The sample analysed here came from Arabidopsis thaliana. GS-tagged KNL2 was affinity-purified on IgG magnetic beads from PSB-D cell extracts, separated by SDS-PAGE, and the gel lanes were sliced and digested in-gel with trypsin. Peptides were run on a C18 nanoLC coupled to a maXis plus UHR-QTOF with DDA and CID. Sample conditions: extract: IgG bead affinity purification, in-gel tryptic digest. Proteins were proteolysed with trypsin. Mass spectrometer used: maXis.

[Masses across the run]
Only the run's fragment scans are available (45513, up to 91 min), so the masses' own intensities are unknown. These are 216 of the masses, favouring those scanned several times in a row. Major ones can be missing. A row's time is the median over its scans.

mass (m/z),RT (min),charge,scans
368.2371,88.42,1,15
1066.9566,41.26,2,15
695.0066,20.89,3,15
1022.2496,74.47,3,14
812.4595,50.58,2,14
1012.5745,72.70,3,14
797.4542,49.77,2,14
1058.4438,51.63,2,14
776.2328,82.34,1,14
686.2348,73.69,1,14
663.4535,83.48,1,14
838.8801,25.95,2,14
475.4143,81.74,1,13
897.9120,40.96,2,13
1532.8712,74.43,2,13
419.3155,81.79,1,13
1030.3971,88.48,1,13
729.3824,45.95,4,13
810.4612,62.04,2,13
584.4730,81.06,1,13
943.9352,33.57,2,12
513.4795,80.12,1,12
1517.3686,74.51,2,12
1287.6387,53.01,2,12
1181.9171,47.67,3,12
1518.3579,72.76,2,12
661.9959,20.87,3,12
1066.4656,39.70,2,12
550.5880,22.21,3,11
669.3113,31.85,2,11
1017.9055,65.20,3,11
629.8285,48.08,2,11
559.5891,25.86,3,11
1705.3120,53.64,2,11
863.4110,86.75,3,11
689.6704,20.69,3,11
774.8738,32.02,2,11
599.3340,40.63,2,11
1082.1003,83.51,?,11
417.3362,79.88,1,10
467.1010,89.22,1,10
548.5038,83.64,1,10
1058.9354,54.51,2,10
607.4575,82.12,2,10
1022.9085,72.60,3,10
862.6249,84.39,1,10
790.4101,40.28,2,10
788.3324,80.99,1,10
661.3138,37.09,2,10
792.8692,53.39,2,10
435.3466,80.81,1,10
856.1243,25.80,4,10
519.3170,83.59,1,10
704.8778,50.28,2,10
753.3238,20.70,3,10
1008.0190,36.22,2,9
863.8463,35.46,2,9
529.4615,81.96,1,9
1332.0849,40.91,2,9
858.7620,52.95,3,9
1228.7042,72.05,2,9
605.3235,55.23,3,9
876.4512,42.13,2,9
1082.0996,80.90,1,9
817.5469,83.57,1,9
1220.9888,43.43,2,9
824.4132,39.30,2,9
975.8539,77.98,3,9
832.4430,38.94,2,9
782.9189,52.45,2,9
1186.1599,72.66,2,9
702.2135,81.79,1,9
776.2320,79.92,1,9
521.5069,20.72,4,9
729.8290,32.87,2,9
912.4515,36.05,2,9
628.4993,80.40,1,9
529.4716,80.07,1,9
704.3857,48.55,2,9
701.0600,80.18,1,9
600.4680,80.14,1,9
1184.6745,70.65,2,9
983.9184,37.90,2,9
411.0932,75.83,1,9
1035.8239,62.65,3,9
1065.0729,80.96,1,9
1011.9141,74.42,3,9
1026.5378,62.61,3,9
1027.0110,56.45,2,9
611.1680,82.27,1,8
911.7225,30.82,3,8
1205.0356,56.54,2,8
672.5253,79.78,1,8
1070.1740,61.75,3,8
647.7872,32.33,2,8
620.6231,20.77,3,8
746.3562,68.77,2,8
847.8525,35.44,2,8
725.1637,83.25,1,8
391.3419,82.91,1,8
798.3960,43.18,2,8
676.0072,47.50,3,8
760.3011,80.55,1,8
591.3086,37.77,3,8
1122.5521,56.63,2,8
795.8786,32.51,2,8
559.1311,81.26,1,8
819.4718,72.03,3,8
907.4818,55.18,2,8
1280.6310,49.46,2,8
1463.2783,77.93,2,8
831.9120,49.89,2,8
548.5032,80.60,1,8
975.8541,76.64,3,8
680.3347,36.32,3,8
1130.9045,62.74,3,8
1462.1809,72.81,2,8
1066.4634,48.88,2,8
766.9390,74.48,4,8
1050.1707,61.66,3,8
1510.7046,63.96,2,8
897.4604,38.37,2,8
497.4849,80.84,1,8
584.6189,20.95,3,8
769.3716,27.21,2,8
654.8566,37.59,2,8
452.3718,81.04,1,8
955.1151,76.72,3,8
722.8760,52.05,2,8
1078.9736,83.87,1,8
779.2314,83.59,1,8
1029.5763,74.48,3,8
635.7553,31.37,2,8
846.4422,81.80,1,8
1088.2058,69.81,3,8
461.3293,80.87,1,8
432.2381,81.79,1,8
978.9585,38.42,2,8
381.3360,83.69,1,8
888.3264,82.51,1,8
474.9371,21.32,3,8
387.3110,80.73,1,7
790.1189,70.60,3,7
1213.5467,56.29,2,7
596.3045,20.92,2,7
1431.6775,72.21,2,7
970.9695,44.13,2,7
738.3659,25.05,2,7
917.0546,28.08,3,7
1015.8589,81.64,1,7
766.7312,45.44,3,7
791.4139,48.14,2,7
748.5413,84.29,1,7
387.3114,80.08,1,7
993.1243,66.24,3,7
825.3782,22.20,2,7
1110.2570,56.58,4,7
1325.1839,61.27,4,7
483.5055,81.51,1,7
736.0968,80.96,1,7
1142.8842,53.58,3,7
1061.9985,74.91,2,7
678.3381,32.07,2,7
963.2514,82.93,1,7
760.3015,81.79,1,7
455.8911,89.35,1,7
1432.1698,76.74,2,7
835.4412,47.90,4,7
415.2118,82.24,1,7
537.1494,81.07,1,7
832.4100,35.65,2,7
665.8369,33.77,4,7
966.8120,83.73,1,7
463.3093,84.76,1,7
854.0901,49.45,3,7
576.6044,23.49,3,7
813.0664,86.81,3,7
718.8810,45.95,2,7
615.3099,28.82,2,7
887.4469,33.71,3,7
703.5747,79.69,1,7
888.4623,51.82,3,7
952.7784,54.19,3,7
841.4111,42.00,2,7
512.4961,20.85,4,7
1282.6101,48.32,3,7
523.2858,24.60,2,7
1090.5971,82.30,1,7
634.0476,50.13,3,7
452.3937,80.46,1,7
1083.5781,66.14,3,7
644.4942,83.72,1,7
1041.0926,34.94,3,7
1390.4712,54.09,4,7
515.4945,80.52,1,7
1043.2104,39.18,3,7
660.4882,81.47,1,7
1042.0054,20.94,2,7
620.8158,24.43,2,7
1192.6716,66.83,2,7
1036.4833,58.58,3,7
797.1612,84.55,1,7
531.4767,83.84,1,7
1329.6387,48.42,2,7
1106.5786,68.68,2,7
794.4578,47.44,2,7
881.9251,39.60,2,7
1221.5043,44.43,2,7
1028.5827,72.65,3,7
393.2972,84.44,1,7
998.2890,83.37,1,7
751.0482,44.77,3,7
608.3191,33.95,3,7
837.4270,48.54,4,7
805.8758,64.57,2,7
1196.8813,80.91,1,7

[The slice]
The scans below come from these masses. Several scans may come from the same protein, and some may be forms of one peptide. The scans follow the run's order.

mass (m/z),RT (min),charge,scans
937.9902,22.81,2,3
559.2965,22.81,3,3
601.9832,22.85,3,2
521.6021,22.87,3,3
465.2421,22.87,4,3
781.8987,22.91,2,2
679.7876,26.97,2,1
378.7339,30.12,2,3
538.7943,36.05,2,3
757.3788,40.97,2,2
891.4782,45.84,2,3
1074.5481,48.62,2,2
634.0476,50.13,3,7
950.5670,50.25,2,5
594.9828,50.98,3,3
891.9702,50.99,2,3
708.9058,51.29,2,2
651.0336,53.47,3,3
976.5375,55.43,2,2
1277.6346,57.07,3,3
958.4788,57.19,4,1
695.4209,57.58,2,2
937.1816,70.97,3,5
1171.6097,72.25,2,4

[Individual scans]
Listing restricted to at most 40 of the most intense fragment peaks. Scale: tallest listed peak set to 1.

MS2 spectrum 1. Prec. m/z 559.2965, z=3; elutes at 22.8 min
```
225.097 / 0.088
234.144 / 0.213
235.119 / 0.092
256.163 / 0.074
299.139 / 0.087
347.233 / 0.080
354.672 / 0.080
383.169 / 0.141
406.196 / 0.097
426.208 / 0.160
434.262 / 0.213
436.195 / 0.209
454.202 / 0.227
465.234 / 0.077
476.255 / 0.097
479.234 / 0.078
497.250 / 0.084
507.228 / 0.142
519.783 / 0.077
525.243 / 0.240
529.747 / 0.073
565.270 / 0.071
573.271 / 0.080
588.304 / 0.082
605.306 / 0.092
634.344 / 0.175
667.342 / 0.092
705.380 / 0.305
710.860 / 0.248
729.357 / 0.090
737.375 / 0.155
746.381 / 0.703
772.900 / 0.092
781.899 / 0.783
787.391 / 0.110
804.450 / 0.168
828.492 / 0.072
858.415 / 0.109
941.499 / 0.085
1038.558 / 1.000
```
Ranking:
  IAASASHPHVAAESLSK [99%]
Protein: Signal recognition particle subunit SRP72 (At1g67680, Q9FXD4)
Fragment annotation: 1038.558 = y10 | 781.899 = y16(2+) | 746.381 = y15(2+) | 705.380 = y7 | 710.860 = y14(2+) | 234.144 = y2 | 434.262 = y4 | 634.344 = y6 | 804.450 = y8 | 737.375 = y15-18(2+) | 383.169 = SASH internal | 605.306 = PHVAAE internal | 772.900 = y16-18(2+) | 235.119 = HP internal | 667.342 = y13(2+) | 225.097 = SH internal | 941.499 = y9 | 588.304 = y11(2+) | 347.233 = y3 | 519.783 = y10(2+) | 256.163 = b3

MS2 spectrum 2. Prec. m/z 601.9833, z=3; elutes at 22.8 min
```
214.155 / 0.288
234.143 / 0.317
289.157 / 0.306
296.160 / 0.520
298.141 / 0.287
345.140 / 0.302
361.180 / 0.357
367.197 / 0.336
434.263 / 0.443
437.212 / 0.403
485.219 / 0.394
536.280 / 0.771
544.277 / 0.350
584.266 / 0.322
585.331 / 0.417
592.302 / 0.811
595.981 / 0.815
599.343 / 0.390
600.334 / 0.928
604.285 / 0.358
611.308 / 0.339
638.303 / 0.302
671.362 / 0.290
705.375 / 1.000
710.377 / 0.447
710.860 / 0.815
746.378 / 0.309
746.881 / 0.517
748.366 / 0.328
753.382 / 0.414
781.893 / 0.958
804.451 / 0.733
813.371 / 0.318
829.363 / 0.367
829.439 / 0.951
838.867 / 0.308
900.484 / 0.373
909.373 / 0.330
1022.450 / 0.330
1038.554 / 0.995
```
Compared with scan 1, the neutral mass is about 128.06 Da heavier. Recurring here: that scan's y2, y4, y7, y8, y10, y14(2+), y15(2+) and y16(2+).
Ranking:
  QIAASASHPHVAAESLSK [90%]
Protein: Signal recognition particle subunit SRP72 (At1g67680, Q9FXD4)
Fragment annotation: 705.375 = y7 | 1038.554 = y10 | 781.893 = y16(2+) | 829.439 = y17-18(2+) | 595.981 = precursor-18(3+) | 710.860 = y14(2+) | 804.451 = y8 | 296.160 = b3-17 | 746.881 = y15(2+) iso1 | 434.263 = y4 | 611.308 = b7-18 | 367.197 = b4-17 | 748.366 = b8-18 | 234.143 = y2 | 746.378 = y15(2+) | 214.155 = a2

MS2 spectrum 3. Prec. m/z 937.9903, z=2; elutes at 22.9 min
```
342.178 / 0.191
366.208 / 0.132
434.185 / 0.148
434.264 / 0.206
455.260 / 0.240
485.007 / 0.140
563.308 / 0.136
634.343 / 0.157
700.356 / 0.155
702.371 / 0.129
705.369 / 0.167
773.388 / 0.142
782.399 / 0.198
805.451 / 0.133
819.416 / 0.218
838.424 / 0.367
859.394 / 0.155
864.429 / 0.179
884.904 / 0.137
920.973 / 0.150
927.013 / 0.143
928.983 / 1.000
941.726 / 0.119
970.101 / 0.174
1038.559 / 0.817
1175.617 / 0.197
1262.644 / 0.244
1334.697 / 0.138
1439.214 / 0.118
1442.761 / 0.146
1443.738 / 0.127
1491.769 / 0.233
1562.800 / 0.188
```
Relative to scan 2, the neutral mass is about 71.04 Da heavier. The peaks in common include scan 2's y4, y7 and y10.
Ranking:
  AQIAASASHPHVAAESLSK [99%]
Protein: Signal recognition particle subunit SRP72 (At1g67680, Q9FXD4)
Fragment annotation: 928.983 = precursor-18(2+) | 1038.559 = y10 | 1262.644 = y12 | 455.260 = b5 | 1491.769 = y15 | 819.416 = b9-18 | 434.264 = y4 | 1175.617 = y11 | 1562.800 = y16 | 705.369 = y7 | 634.343 = y6 | 700.356 = b8 | 773.388 = y16-17(2+) | 563.308 = y5 | 366.208 = b4-18

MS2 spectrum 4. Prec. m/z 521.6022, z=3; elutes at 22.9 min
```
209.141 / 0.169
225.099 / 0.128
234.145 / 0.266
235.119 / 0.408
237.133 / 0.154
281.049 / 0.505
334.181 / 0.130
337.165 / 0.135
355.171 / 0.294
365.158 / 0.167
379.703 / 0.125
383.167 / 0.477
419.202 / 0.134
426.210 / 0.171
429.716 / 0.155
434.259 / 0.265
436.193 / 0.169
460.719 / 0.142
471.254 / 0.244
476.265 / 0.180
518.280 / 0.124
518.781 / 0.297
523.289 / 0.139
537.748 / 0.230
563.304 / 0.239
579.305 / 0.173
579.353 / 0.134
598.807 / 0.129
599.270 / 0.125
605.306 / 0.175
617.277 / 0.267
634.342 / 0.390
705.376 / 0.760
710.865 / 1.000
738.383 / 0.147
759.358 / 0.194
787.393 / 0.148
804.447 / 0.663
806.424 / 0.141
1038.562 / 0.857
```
Relative to scan 1, the neutral mass is about 113.08 Da lighter. The peaks in common include that scan's y2, y4, y6, y7, y8, y10 and y14(2+).
Ranking:
  AASASHPHVAAESLSK [99%]
Protein: Signal recognition particle subunit SRP72 (At1g67680, Q9FXD4)
Fragment annotation: 710.865 = y14(2+) | 1038.562 = y10 | 705.376 = y7 | 804.447 = y8 | 383.167 = SASH internal | 235.119 = HP internal | 634.342 = y6 | 234.145 = y2 | 434.259 = y4 | 471.254 = y9(2+) | 563.304 = y5 | 759.358 = b8 | 476.265 = PHVAA internal | 605.306 = PHVAAE internal | 579.305 = y11-18(2+) | 209.141 = HV-28 internal | 429.716 = b9(2+) | 237.133 = HV internal | 225.099 = SH internal

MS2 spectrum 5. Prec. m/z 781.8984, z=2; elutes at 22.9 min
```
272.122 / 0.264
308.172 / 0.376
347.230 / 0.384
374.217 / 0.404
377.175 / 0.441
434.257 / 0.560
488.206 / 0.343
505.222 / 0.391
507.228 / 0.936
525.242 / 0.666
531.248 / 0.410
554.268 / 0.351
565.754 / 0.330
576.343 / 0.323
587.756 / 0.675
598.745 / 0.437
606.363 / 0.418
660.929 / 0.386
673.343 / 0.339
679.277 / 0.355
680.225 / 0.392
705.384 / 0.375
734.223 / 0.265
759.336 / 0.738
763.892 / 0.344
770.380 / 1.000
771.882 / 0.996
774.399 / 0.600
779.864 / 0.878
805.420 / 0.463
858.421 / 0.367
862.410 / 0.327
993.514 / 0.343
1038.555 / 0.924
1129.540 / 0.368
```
The same neutral mass as scan 4, at another charge and at about the same time. Shared peaks include scan 4's y4, y7 and y10.
Ranking:
  AASASHPHVAAESLSK [60%]
Protein: Signal recognition particle subunit SRP72 (At1g67680, Q9FXD4), if the peptide is right
Fragment annotation: 507.228 = b6-18 | 1038.555 = y10 | 525.242 = b6 | 434.257 = y4 | 347.230 = y3 | 308.172 = HVA internal | 705.384 = y7 | 1129.540 = b12 | 858.421 = b9 | 272.122 = AAE internal

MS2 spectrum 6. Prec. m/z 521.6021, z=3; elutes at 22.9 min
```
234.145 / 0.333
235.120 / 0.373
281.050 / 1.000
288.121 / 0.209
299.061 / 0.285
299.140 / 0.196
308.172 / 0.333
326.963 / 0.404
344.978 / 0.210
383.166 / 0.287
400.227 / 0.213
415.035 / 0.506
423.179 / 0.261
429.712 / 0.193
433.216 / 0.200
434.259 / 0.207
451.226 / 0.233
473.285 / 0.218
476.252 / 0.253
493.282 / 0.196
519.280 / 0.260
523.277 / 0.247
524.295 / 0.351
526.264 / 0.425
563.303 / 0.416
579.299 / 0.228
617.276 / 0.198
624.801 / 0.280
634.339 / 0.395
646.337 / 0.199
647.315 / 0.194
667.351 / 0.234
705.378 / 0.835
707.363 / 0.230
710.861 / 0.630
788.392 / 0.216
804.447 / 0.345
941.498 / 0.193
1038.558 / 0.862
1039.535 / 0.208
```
The same precursor as scan 4 and at about the same time. Shared peaks include that scan's y2, y4, y5, y6, y7, y8, y10 and y14(2+).
Ranking:
  AASASHPHVAAESLSK [99%]
Protein: Signal recognition particle subunit SRP72 (At1g67680, Q9FXD4)
Fragment annotation: 1038.558 = y10 | 705.378 = y7 | 710.861 = y14(2+) | 563.303 = y5 | 634.339 = y6 | 804.447 = y8 | 234.145 = y2 | 308.172 = HVA internal | 383.166 = SASH internal | 667.351 = y13(2+) | 579.299 = y11-18(2+) | 288.121 = AES internal | 434.259 = y4 | 429.712 = b9(2+) | 941.498 = y9

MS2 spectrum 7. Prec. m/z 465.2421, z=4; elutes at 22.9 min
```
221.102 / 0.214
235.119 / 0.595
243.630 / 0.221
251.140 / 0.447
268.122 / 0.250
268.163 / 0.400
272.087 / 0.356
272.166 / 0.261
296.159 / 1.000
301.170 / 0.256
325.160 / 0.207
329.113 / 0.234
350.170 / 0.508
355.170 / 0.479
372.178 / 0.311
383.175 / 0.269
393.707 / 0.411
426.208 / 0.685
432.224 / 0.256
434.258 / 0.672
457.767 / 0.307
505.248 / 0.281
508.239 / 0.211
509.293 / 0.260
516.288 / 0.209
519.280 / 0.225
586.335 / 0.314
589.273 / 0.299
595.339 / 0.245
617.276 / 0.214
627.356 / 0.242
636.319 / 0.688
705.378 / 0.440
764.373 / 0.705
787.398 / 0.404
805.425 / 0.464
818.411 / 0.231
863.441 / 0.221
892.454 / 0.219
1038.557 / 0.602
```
Ranking:
  AQ(-nh3)IAASASHPHVAAESLSK [40%]
Protein: Signal recognition particle subunit SRP72 (At1g67680, Q9FXD4), if the peptide is right
Fragment annotation: 296.159 = b3 | 434.258 = y4 | 1038.557 = y10 | 350.170 = b4-17 | 705.378 = y7 | 268.163 = a3 | 372.178 = HPH internal | 508.239 = b6-17

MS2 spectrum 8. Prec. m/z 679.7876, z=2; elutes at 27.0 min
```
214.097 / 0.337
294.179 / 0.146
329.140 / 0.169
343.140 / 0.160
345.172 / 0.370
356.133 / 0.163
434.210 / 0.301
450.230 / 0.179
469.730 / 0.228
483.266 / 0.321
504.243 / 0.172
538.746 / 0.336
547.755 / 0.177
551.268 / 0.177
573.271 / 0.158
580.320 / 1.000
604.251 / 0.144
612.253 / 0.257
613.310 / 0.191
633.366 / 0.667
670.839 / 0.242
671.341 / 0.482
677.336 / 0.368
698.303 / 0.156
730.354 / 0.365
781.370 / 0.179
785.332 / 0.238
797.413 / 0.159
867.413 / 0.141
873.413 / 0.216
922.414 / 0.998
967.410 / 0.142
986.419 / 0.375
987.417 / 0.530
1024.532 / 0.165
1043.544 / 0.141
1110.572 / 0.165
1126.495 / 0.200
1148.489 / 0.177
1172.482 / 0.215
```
Ranking:
  WWSNSM(ox)TESSK [90%]
Protein: Signal recognition particle subunit SRP72 (At1g67680, Q9FXD4)
Fragment annotation: 922.414 = y9-64 | 986.419 = y9 | 345.172 = a2 | 785.332 = y7 | 1172.482 = y10 | 551.268 = y5 | 698.303 = y6

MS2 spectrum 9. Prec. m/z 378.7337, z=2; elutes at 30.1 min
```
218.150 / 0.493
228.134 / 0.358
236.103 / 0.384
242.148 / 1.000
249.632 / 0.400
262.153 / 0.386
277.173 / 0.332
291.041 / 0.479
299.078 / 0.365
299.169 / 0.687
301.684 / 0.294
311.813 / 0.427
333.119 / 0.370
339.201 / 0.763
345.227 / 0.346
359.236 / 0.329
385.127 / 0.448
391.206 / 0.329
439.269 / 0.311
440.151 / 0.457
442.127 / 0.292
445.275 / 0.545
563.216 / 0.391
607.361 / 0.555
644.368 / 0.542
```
Ranking: none found

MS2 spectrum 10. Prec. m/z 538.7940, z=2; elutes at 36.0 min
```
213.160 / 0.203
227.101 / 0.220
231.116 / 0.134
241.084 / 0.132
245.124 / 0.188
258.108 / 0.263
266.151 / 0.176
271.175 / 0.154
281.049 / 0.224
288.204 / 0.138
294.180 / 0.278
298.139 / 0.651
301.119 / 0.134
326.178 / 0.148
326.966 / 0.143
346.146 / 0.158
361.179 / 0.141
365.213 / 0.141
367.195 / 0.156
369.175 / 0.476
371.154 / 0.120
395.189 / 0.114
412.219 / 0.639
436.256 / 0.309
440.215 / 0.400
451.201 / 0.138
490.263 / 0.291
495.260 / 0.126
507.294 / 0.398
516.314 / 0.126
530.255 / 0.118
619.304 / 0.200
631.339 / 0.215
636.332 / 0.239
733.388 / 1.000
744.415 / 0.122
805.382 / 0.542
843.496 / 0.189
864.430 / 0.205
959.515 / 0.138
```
Ranking:
  VLMPEAAAFK [99%]
Protein: Signal recognition particle subunit SRP72 (At1g67680, Q9FXD4)
Fragment annotation: 733.388 = y7 | 298.139 = PEA internal | 369.175 = PEAA internal | 440.215 = PEAAA internal | 507.294 = y5 | 436.256 = y4 | 490.263 = y5-17 | 294.180 = y2 | 636.332 = y6 | 864.430 = y8 | 213.160 = b2 | 619.304 = y6-17 | 367.195 = y7(2+) | 365.213 = y3

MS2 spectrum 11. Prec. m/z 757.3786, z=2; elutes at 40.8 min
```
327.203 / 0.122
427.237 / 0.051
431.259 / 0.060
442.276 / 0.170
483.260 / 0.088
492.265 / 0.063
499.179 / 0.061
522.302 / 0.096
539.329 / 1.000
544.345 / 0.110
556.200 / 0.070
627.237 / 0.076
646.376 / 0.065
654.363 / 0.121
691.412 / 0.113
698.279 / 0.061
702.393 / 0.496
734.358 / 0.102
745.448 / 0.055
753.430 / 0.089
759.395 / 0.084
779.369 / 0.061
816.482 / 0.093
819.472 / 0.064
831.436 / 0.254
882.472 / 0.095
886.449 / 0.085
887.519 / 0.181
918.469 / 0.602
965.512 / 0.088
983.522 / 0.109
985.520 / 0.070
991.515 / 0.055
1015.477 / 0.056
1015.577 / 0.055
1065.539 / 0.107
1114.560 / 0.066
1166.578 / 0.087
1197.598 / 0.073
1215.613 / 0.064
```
Ranking:
  (+26)-AGDNDGAAAVLDSAIK [35%]
Protein: Signal recognition particle subunit SRP72 (At1g67680, Q9FXD4), if the peptide is right
Fragment annotation: 887.519 = y9 | 816.482 = y8 | 627.237 = b7 | 556.200 = b6 | 646.376 = y6 | 698.279 = b8 | 499.179 = b5 | 1015.577 = y11 | 745.448 = y7

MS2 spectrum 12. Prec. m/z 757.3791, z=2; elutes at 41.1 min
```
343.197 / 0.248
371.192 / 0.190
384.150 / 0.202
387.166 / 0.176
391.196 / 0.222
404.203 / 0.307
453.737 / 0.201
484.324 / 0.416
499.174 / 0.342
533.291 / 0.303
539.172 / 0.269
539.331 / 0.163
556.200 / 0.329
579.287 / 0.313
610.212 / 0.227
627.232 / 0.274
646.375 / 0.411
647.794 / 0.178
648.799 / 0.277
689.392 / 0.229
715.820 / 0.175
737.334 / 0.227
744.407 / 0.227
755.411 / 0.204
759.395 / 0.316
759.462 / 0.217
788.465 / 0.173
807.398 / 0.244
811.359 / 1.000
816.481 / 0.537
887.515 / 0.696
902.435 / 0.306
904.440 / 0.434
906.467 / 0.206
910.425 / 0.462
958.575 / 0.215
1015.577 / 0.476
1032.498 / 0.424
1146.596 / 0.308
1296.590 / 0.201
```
Ranking:
  (+26)-AGDNDGAAAVLDSAIK [35%]
Protein: Signal recognition particle subunit SRP72 (At1g67680, Q9FXD4), if the peptide is right
Fragment annotation: 887.515 = y9 | 816.481 = y8 | 1015.577 = y11 | 646.375 = y6 | 499.174 = b5 | 556.200 = b6 | 533.291 = y5 | 627.232 = b7 | 539.172 = b6-17 | 610.212 = b7-17 | 384.150 = b4

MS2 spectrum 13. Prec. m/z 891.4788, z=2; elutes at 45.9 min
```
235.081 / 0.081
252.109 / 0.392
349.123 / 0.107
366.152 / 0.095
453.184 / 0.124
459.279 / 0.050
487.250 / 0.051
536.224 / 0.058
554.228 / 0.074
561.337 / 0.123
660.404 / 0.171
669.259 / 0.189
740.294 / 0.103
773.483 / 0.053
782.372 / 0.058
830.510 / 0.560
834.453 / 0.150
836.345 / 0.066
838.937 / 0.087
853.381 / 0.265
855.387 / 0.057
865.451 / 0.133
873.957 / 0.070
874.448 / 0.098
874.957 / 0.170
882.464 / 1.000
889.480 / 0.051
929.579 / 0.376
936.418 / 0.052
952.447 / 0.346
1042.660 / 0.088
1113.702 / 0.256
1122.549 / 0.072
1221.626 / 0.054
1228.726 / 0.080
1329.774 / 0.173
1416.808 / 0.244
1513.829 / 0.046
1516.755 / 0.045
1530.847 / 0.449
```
Ranking:
  NHNSTDALVGLVTTLAR [99%]
Protein: Signal recognition particle subunit SRP72 (At1g67680, Q9FXD4)
Fragment annotation: 830.510 = y8 | 1530.847 = y15 | 252.109 = b2 | 929.579 = y9 | 952.447 = b9 | 853.381 = b8 | 1113.702 = y11 | 1416.808 = y14 | 669.259 = b6 | 1329.774 = y13 | 660.404 = y6 | 834.453 = y16(2+) | 453.184 = b4 | 561.337 = y5 | 349.123 = b3-17 | 740.294 = b7 | 366.152 = b3 | 1042.660 = y10 | 235.081 = b2-17 | 1228.726 = y12 | 554.228 = b5 | 1122.549 = b11 | 536.224 = b5-18 | 1221.626 = b12 | 773.483 = y7 | 1513.829 = y15-17

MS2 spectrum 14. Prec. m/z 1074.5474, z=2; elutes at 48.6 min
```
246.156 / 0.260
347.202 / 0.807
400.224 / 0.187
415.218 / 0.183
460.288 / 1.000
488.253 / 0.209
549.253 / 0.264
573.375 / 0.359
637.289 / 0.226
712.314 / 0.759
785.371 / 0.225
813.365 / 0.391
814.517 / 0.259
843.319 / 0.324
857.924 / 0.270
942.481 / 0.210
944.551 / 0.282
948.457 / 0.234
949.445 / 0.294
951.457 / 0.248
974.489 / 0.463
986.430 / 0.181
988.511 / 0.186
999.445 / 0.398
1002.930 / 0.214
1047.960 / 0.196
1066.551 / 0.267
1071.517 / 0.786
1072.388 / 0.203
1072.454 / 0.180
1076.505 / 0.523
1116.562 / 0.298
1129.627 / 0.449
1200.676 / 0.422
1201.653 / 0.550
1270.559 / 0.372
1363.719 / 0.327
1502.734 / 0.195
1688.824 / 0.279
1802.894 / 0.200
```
Ranking:
  SLIENNNYADAEQLLLTAR [99%]
Protein: Signal recognition particle subunit SRP72 (At1g67680, Q9FXD4)
Fragment annotation: 460.288 = y4 | 347.202 = y3 | 974.489 = y17(2+) | 1129.627 = y10 | 1200.676 = y11 | 573.375 = y5 | 1363.719 = y12 | 1688.824 = b15 | 246.156 = y2 | 814.517 = y7 | 948.457 = b8 | 785.371 = b7

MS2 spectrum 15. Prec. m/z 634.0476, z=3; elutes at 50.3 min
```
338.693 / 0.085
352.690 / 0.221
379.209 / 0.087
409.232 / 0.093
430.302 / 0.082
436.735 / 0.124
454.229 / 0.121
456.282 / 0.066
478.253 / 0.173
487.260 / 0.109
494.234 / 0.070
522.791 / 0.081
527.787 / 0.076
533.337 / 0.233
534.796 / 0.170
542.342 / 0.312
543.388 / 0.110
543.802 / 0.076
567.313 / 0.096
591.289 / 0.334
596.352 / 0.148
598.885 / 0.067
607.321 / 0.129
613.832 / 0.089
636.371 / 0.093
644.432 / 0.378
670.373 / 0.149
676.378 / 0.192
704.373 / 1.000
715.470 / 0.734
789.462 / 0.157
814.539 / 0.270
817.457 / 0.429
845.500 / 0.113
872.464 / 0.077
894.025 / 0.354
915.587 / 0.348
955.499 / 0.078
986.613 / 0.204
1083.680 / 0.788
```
Ranking:
  IPDIQHLPATVATIVALK [99%]
Protein: Signal recognition particle subunit SRP72 (At1g67680, Q9FXD4)
Fragment annotation: 704.373 = b6 | 1083.680 = y11 | 715.470 = y7 | 817.457 = b7 | 644.432 = y6 | 894.025 = y17(2+) | 915.587 = y9 | 591.289 = PDIQH internal | 542.342 = y11(2+) | 814.539 = y8 | 533.337 = y11-18(2+) | 352.690 = b6(2+) | 676.378 = a6 | 534.796 = b10-18(2+) | 789.462 = a7 | 670.373 = b13-18(2+) | 596.352 = y17(3+) | 454.229 = PDIQ internal | 845.500 = y16(2+) | 543.388 = y5 | 567.313 = b5 | 409.232 = b7(2+) | 379.209 = IQH internal | 430.302 = y4 | 543.802 = b10(2+) | 494.234 = DIQH internal | 598.885 = y12(2+)

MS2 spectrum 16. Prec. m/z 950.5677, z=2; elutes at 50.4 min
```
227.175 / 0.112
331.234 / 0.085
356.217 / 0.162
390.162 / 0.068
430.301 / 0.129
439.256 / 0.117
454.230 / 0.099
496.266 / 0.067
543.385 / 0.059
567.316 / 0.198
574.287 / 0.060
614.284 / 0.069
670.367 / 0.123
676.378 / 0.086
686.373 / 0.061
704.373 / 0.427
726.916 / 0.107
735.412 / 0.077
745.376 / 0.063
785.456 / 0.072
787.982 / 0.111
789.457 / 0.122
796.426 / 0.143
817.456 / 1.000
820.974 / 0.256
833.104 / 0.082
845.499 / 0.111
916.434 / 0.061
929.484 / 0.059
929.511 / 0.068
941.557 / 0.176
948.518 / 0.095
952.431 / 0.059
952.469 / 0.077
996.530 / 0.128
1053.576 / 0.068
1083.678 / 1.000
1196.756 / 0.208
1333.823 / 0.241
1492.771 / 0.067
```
The same neutral mass as scan 15, in a different charge state and at about the same time. The peaks in common include scan 15's b5, b6, b7, y4, y5, y11 and y16(2+).
Ranking:
  IPDIQHLPATVATIVALK [99%]
Protein: Signal recognition particle subunit SRP72 (At1g67680, Q9FXD4)
Fragment annotation: 817.456 = b7 | 1083.678 = y11 | 704.373 = b6 | 820.974 = b16(2+) | 1333.823 = y13 | 1196.756 = y12 | 567.316 = b5 | 941.557 = precursor-18(2+) | 430.301 = y4 | 670.367 = b13-18(2+) | 789.457 = a7 | 439.256 = b4 | 787.982 = y15(2+) | 845.499 = y16(2+) | 726.916 = b14-18(2+) | 454.230 = PDIQ internal | 676.378 = a6 | 331.234 = y3 | 785.456 = b15(2+) | 543.385 = y5

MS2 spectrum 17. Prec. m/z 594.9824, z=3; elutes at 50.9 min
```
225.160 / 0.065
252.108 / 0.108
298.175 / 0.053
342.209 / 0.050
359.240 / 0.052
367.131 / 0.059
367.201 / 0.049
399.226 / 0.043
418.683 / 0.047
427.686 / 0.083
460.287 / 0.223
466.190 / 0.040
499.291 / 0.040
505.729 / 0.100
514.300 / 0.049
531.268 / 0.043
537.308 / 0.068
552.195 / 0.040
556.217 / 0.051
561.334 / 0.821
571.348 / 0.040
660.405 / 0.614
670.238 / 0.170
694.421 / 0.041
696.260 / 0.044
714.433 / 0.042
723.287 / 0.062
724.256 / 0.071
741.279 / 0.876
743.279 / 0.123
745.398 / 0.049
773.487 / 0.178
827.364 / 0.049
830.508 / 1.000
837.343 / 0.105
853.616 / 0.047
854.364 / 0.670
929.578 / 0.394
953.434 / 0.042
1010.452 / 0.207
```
Compared with scan 13, the neutral mass is about 0.98 Da heavier. Recurring here: scan 13's b2, y5, y6, y7, y8 and y9. Shifted by that mass: that scan's b6 to 670.238, b7 to 741.279, b8 to 854.364, b9 to 953.434.
Ranking:
  NHN(deam)STDALVGLVTTLAR [95%]
Protein: Signal recognition particle subunit SRP72 (At1g67680, Q9FXD4)
Fragment annotation: 830.508 = y8 | 741.279 = b7 | 561.334 = y5 | 854.364 = b8 | 660.405 = y6 | 929.578 = y9 | 460.287 = y4 | 1010.452 = b10 | 773.487 = y7 | 670.238 = b6 | 252.108 = b2 | 837.343 = b8-17 | 505.729 = b10(2+) | 427.686 = b8(2+) | 724.256 = b7-17 | 359.240 = y3 | 342.209 = y3-17 | 418.683 = b8-18(2+) | 399.226 = DALV internal | 953.434 = b9

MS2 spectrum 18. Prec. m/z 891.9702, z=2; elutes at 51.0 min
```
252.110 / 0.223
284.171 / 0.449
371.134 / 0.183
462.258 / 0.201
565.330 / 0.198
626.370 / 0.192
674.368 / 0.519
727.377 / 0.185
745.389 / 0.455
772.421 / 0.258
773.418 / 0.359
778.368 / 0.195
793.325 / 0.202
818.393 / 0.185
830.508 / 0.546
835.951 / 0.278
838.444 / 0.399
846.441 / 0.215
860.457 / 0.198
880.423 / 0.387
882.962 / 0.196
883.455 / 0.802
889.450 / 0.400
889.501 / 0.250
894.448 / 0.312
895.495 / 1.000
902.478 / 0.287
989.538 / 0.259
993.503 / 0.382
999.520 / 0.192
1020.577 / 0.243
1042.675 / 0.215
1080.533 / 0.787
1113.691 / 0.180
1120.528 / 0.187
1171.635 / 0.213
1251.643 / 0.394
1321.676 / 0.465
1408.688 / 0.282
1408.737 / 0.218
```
Ranking:
  NHN(deam)STDALVGLVTTLAR [50%]
Protein: Signal recognition particle subunit SRP72 (At1g67680, Q9FXD4), if the peptide is right
Fragment annotation: 883.455 = precursor-17(2+) | 830.508 = y8 | 252.110 = b2 | 1042.675 = y10 | 882.962 = precursor-18(2+) | 1113.691 = y11

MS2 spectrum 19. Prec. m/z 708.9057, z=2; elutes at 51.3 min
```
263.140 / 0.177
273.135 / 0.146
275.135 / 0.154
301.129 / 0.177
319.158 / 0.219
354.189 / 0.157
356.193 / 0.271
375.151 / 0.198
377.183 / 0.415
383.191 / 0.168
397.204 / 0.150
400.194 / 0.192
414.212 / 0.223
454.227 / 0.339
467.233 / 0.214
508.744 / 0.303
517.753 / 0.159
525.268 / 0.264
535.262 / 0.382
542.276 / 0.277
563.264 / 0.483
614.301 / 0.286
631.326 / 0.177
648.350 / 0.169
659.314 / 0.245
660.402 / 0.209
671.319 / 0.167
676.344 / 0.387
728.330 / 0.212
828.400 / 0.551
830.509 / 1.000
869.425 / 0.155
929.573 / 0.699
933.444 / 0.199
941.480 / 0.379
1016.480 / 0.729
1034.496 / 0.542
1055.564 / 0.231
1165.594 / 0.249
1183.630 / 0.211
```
Against scan 13, the neutral mass is about 365.15 Da lighter. Shared peaks include that scan's y6, y8 and y9. Shifted by that mass: scan 13's b7 to 375.151 (b4 here).
Ranking:
  STDALVGLVTTLAR [75%]
Protein: Signal recognition particle subunit SRP72 (At1g67680, Q9FXD4), if the peptide is right
Fragment annotation: 830.509 = y8 | 929.573 = y9 | 660.402 = y6 | 375.151 = b4

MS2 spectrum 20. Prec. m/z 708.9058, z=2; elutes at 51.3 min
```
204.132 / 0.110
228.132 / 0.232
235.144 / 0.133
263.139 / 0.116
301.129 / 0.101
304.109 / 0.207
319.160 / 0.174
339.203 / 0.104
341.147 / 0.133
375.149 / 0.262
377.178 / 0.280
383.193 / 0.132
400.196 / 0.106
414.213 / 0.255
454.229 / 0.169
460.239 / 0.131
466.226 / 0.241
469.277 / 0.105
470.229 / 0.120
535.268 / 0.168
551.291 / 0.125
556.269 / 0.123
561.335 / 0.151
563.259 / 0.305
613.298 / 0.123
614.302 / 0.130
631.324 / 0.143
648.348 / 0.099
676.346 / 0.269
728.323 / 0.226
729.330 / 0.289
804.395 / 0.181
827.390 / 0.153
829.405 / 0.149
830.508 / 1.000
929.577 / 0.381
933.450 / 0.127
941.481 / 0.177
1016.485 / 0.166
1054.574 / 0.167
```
Against scan 13, this peptide measures about 365.15 Da lighter. The peaks in common include that scan's y5, y8 and y9. Moved by the same mass: scan 13's b7 to 375.149 (b4 here).
Ranking:
  STDALVGLVTTLAR [90%]
Protein: Signal recognition particle subunit SRP72 (At1g67680, Q9FXD4)
Fragment annotation: 830.508 = y8 | 929.577 = y9 | 375.149 = b4 | 561.335 = y5

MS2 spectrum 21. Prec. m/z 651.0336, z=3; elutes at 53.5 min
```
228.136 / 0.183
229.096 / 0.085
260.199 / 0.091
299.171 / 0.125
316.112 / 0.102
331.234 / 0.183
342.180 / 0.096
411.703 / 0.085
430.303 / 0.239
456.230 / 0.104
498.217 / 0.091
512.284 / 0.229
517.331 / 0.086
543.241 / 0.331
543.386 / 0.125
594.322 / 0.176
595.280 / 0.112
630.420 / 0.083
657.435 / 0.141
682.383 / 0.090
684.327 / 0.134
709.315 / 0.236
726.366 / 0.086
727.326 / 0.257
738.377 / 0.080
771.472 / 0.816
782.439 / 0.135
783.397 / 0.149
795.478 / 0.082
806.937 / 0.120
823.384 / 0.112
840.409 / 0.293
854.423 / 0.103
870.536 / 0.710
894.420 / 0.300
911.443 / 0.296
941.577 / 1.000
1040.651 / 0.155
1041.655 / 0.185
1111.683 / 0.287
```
Ranking:
  NLADEPSLAVAVNNLVALK [99%]
Protein: Signal recognition particle subunit SRP72 (At1g67680, Q9FXD4)
Fragment annotation: 941.577 = y9 | 771.472 = y7 | 870.536 = y8 | 543.241 = b5 | 894.420 = b9-17 | 911.443 = b9 | 840.409 = b8 | 1111.683 = y11 | 727.326 = b7 | 430.303 = y4 | 709.315 = b7-18 | 1041.655 = y10 iso1 | 331.234 = y3 | 228.136 = b2 | 1040.651 = y10 | 657.435 = y6 | 299.171 = b3 | 543.386 = y5 | 823.384 = b8-17 | 316.112 = ADE internal | 342.180 = NNL internal | 260.199 = y2

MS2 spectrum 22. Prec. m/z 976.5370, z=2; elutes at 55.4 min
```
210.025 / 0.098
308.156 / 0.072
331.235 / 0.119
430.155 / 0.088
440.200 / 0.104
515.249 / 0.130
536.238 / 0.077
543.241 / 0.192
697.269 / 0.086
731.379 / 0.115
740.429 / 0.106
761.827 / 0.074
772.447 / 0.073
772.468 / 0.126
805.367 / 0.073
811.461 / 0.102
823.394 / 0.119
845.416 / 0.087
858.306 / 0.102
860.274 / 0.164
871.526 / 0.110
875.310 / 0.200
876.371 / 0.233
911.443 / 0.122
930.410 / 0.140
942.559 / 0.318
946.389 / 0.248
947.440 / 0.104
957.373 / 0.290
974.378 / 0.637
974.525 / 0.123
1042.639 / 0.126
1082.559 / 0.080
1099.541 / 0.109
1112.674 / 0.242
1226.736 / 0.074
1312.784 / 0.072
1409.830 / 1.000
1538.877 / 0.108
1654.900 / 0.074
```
Relative to scan 21, the neutral mass is about 0.98 Da heavier. Recurring here: scan 21's b5, b9 and y3. Moved by the same mass: that scan's y7 to 772.447, y8 to 871.526, y9 to 942.559, y11 to 1112.674.
Ranking:
  NLADEPSLAVAVNN(deam)LVALK [50%]
  NLADEPSLAVAVN(deam)NLVALK [45%]
Protein: Signal recognition particle subunit SRP72 (At1g67680, Q9FXD4)
Fragment annotation, assuming the first: 1409.830 = y14 | 942.559 = y9 | 1112.674 = y11 | 543.241 = b5 | 515.249 = a5 | 911.443 = b9 | 823.394 = b8-17 | 331.235 = y3 | 871.526 = y8 | 1538.877 = y15 | 772.447 = y7 | 1312.784 = y13

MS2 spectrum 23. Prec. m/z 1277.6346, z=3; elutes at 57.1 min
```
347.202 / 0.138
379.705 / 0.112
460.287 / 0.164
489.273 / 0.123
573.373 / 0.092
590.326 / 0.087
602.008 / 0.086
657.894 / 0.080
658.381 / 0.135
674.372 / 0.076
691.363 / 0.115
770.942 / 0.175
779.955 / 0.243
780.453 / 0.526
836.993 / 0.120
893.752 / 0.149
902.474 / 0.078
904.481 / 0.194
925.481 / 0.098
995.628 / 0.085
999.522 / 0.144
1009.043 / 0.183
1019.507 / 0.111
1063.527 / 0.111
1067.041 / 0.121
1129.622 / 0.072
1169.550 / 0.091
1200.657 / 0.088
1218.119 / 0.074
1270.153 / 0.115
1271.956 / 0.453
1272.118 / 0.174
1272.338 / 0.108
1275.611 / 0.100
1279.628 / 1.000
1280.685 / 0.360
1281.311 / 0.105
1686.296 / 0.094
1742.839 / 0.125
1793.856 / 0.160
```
Compared with scan 14, this peptide measures about 1682.80 Da heavier. Recurring here: that scan's y3, y4, y5, y10 and y11.
Ranking:
  IKPTSSFELAYNTAC(cam)SLIENNNYADAEQLLLTAR [60%]
Protein: Signal recognition particle subunit SRP72 (At1g67680, Q9FXD4), if the peptide is right
Fragment annotation: 1271.956 = precursor-17(3+) | 460.287 = y4 | 347.202 = y3 | 1742.839 = b31(2+) | 1063.527 = b19(2+) | 1686.296 = b30(2+) | 573.373 = y5 | 1200.657 = y11 | 1129.622 = y10

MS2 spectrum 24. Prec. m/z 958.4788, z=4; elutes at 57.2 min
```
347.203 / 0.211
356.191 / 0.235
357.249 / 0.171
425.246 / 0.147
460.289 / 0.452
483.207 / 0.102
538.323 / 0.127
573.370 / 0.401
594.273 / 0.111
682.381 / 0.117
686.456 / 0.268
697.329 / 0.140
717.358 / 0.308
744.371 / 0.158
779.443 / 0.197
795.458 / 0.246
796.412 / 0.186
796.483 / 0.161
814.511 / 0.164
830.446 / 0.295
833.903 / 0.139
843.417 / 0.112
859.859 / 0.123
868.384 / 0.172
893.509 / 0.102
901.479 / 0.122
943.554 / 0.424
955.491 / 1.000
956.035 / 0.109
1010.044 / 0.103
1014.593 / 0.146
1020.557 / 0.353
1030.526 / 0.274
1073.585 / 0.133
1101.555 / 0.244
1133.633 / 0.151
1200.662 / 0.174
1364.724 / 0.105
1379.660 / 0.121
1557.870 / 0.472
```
Against scan 14, the neutral mass is about 1682.81 Da heavier. The peaks in common include that scan's y3, y4, y5, y7 and y11.
Ranking:
  IKPTSSFELAYNTAC(cam)SLIENNNYADAEQLLLTAR [90%]
Protein: Signal recognition particle subunit SRP72 (At1g67680, Q9FXD4)
Fragment annotation: 460.289 = y4 | 943.554 = y8 | 573.370 = y5 | 686.456 = y6 | 347.203 = y3 | 796.412 = y14(2+) | 1200.662 = y11 | 814.511 = y7 | 1014.593 = y9 | 833.903 = b15-17(2+)
Probably mixed in: NLQPVEVLPLLPYFDR, 2+, precursor 957.03. Ions: 356.191 = b3 | 697.329 = y5 | 893.509 = b8 | 1020.557 = y8 | 1133.633 = y9 | 1557.870 = y13

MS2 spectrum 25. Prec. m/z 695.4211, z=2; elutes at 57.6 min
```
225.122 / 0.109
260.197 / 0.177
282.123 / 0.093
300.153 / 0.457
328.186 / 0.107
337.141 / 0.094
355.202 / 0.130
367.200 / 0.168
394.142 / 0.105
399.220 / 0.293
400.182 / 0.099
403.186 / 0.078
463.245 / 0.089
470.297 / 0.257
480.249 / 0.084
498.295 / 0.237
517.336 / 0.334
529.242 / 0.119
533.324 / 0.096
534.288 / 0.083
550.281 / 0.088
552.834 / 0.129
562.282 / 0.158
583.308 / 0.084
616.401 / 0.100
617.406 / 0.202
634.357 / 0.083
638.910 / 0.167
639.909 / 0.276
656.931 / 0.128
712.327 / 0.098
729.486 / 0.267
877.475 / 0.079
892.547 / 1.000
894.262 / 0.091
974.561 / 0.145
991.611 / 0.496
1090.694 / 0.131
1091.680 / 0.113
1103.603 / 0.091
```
Ranking:
  GLEVVYIVSGLLK [99%]
Protein: folate gamma-glutamyl hydrolase (AT9943_LOCUS5850, A0A7G2E3Y8)
Fragment annotation: 892.547 = y8 | 991.611 = y9 | 300.153 = b3 | 517.336 = y5 | 399.220 = b4 | 729.486 = y7 | 470.297 = a5 | 498.295 = b5 | 260.197 = y2 | 1090.694 = y10 | 328.186 = EVV internal | 616.401 = y6

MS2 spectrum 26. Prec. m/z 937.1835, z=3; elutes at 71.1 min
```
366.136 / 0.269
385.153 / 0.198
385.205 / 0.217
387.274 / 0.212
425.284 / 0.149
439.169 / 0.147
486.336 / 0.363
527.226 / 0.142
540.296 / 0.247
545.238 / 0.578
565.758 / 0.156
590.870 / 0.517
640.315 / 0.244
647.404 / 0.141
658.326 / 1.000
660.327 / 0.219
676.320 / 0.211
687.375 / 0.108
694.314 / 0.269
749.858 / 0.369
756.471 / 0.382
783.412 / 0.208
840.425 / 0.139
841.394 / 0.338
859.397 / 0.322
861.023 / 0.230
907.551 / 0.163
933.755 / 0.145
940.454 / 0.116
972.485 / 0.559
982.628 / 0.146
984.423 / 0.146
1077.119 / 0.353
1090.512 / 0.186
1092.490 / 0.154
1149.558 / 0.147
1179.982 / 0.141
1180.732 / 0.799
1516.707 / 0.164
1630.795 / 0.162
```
Ranking:
  ELC(cam)AALPGMFPESIIPTLLQAAVLVR [90%]
Protein: Signal recognition particle subunit SRP72 (At1g67680, Q9FXD4)
Fragment annotation: 658.326 = b6 | 1180.732 = y11 | 545.238 = b5 | 590.870 = y11(2+) | 756.471 = y7 | 486.336 = y4 | 540.296 = PESII internal | 640.315 = b6-18 | 387.274 = y3 | 385.153 = b3-18 | 1090.512 = b10 | 1516.707 = b14 | 982.628 = y9 | 527.226 = b5-18 | 647.404 = y12(2+)

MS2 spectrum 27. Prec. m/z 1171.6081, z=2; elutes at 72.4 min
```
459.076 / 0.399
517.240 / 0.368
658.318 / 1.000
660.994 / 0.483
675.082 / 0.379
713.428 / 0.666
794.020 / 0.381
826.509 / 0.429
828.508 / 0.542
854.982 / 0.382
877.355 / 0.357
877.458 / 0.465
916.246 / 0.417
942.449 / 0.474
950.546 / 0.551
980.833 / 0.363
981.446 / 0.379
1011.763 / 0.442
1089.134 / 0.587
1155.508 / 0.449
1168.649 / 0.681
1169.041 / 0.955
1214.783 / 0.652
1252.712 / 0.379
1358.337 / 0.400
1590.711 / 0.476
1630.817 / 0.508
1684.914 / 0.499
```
Ranking:
  ELC(cam)AALPGMFPESIIPTLLQAA [60%]
Protein: Signal recognition particle subunit SRP72 (At1g67680, Q9FXD4), if the peptide is right
Fragment annotation: 658.318 = b6 | 713.428 = y7 | 1684.914 = y16 | 826.509 = y8 | 1252.712 = y12

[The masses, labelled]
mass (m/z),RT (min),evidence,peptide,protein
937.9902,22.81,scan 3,AQIAASASHPHVAAESLSK,Signal recognition particle subunit SRP72 (Q9FXD4)
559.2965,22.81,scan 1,IAASASHPHVAAESLSK,Signal recognition particle subunit SRP72 (Q9FXD4)
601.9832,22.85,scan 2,QIAASASHPHVAAESLSK,Signal recognition particle subunit SRP72 (Q9FXD4)
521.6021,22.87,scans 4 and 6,AASASHPHVAAESLSK,Signal recognition particle subunit SRP72 (Q9FXD4)
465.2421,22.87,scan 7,AQ(-nh3)IAASASHPHVAAESLSK (only a guess),"Signal recognition particle subunit SRP72 (Q9FXD4), if the peptide is right"
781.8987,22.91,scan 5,AASASHPHVAAESLSK (uncertain),"Signal recognition particle subunit SRP72 (Q9FXD4), if the peptide is right"
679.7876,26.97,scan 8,WWSNSM(ox)TESSK,Signal recognition particle subunit SRP72 (Q9FXD4)
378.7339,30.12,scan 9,unknown,-
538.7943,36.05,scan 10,VLMPEAAAFK,Signal recognition particle subunit SRP72 (Q9FXD4)
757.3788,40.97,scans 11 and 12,(+26)-AGDNDGAAAVLDSAIK (only a guess),"Signal recognition particle subunit SRP72 (Q9FXD4), if the peptide is right"
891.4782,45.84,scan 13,NHNSTDALVGLVTTLAR,Signal recognition particle subunit SRP72 (Q9FXD4)
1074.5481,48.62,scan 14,SLIENNNYADAEQLLLTAR,Signal recognition particle subunit SRP72 (Q9FXD4)
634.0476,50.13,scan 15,IPDIQHLPATVATIVALK,Signal recognition particle subunit SRP72 (Q9FXD4)
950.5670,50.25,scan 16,IPDIQHLPATVATIVALK,Signal recognition particle subunit SRP72 (Q9FXD4)
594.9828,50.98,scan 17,NHN(deam)STDALVGLVTTLAR,Signal recognition particle subunit SRP72 (Q9FXD4)
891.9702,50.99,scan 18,NHN(deam)STDALVGLVTTLAR (only a guess),"Signal recognition particle subunit SRP72 (Q9FXD4), if the peptide is right"
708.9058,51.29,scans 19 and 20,STDALVGLVTTLAR,Signal recognition particle subunit SRP72 (Q9FXD4)
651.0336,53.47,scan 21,NLADEPSLAVAVNNLVALK,Signal recognition particle subunit SRP72 (Q9FXD4)
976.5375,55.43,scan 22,NLADEPSLAVAVNN(deam)LVALK (site uncertain),Signal recognition particle subunit SRP72 (Q9FXD4)
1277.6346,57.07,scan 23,IKPTSSFELAYNTAC(cam)SLIENNNYADAEQLLLTAR (uncertain),"Signal recognition particle subunit SRP72 (Q9FXD4), if the peptide is right"
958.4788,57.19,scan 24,IKPTSSFELAYNTAC(cam)SLIENNNYADAEQLLLTAR,Signal recognition particle subunit SRP72 (Q9FXD4)
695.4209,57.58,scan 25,GLEVVYIVSGLLK,folate gamma-glutamyl hydrolase (A0A7G2E3Y8)
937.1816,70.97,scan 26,ELC(cam)AALPGMFPESIIPTLLQAAVLVR,Signal recognition particle subunit SRP72 (Q9FXD4)
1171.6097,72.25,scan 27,ELC(cam)AALPGMFPESIIPTLLQAA (uncertain),"Signal recognition particle subunit SRP72 (Q9FXD4), if the peptide is right"

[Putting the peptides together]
- Scans 1, 2, 3, 4, 6, 8, 10, 13, 14, 15, 16, 17, 20, 21, 22, 24 and 26: 13 peptides of Signal recognition particle subunit SRP72 (At1g67680, Q9FXD4). These scans cover residues 185-218, 272-290, 350-375, 405-441, 460-470, 473-482 and 501-517 of its 664 residues. Scans 5, 7, 11, 12, 18, 19, 23 and 27 may belong here too.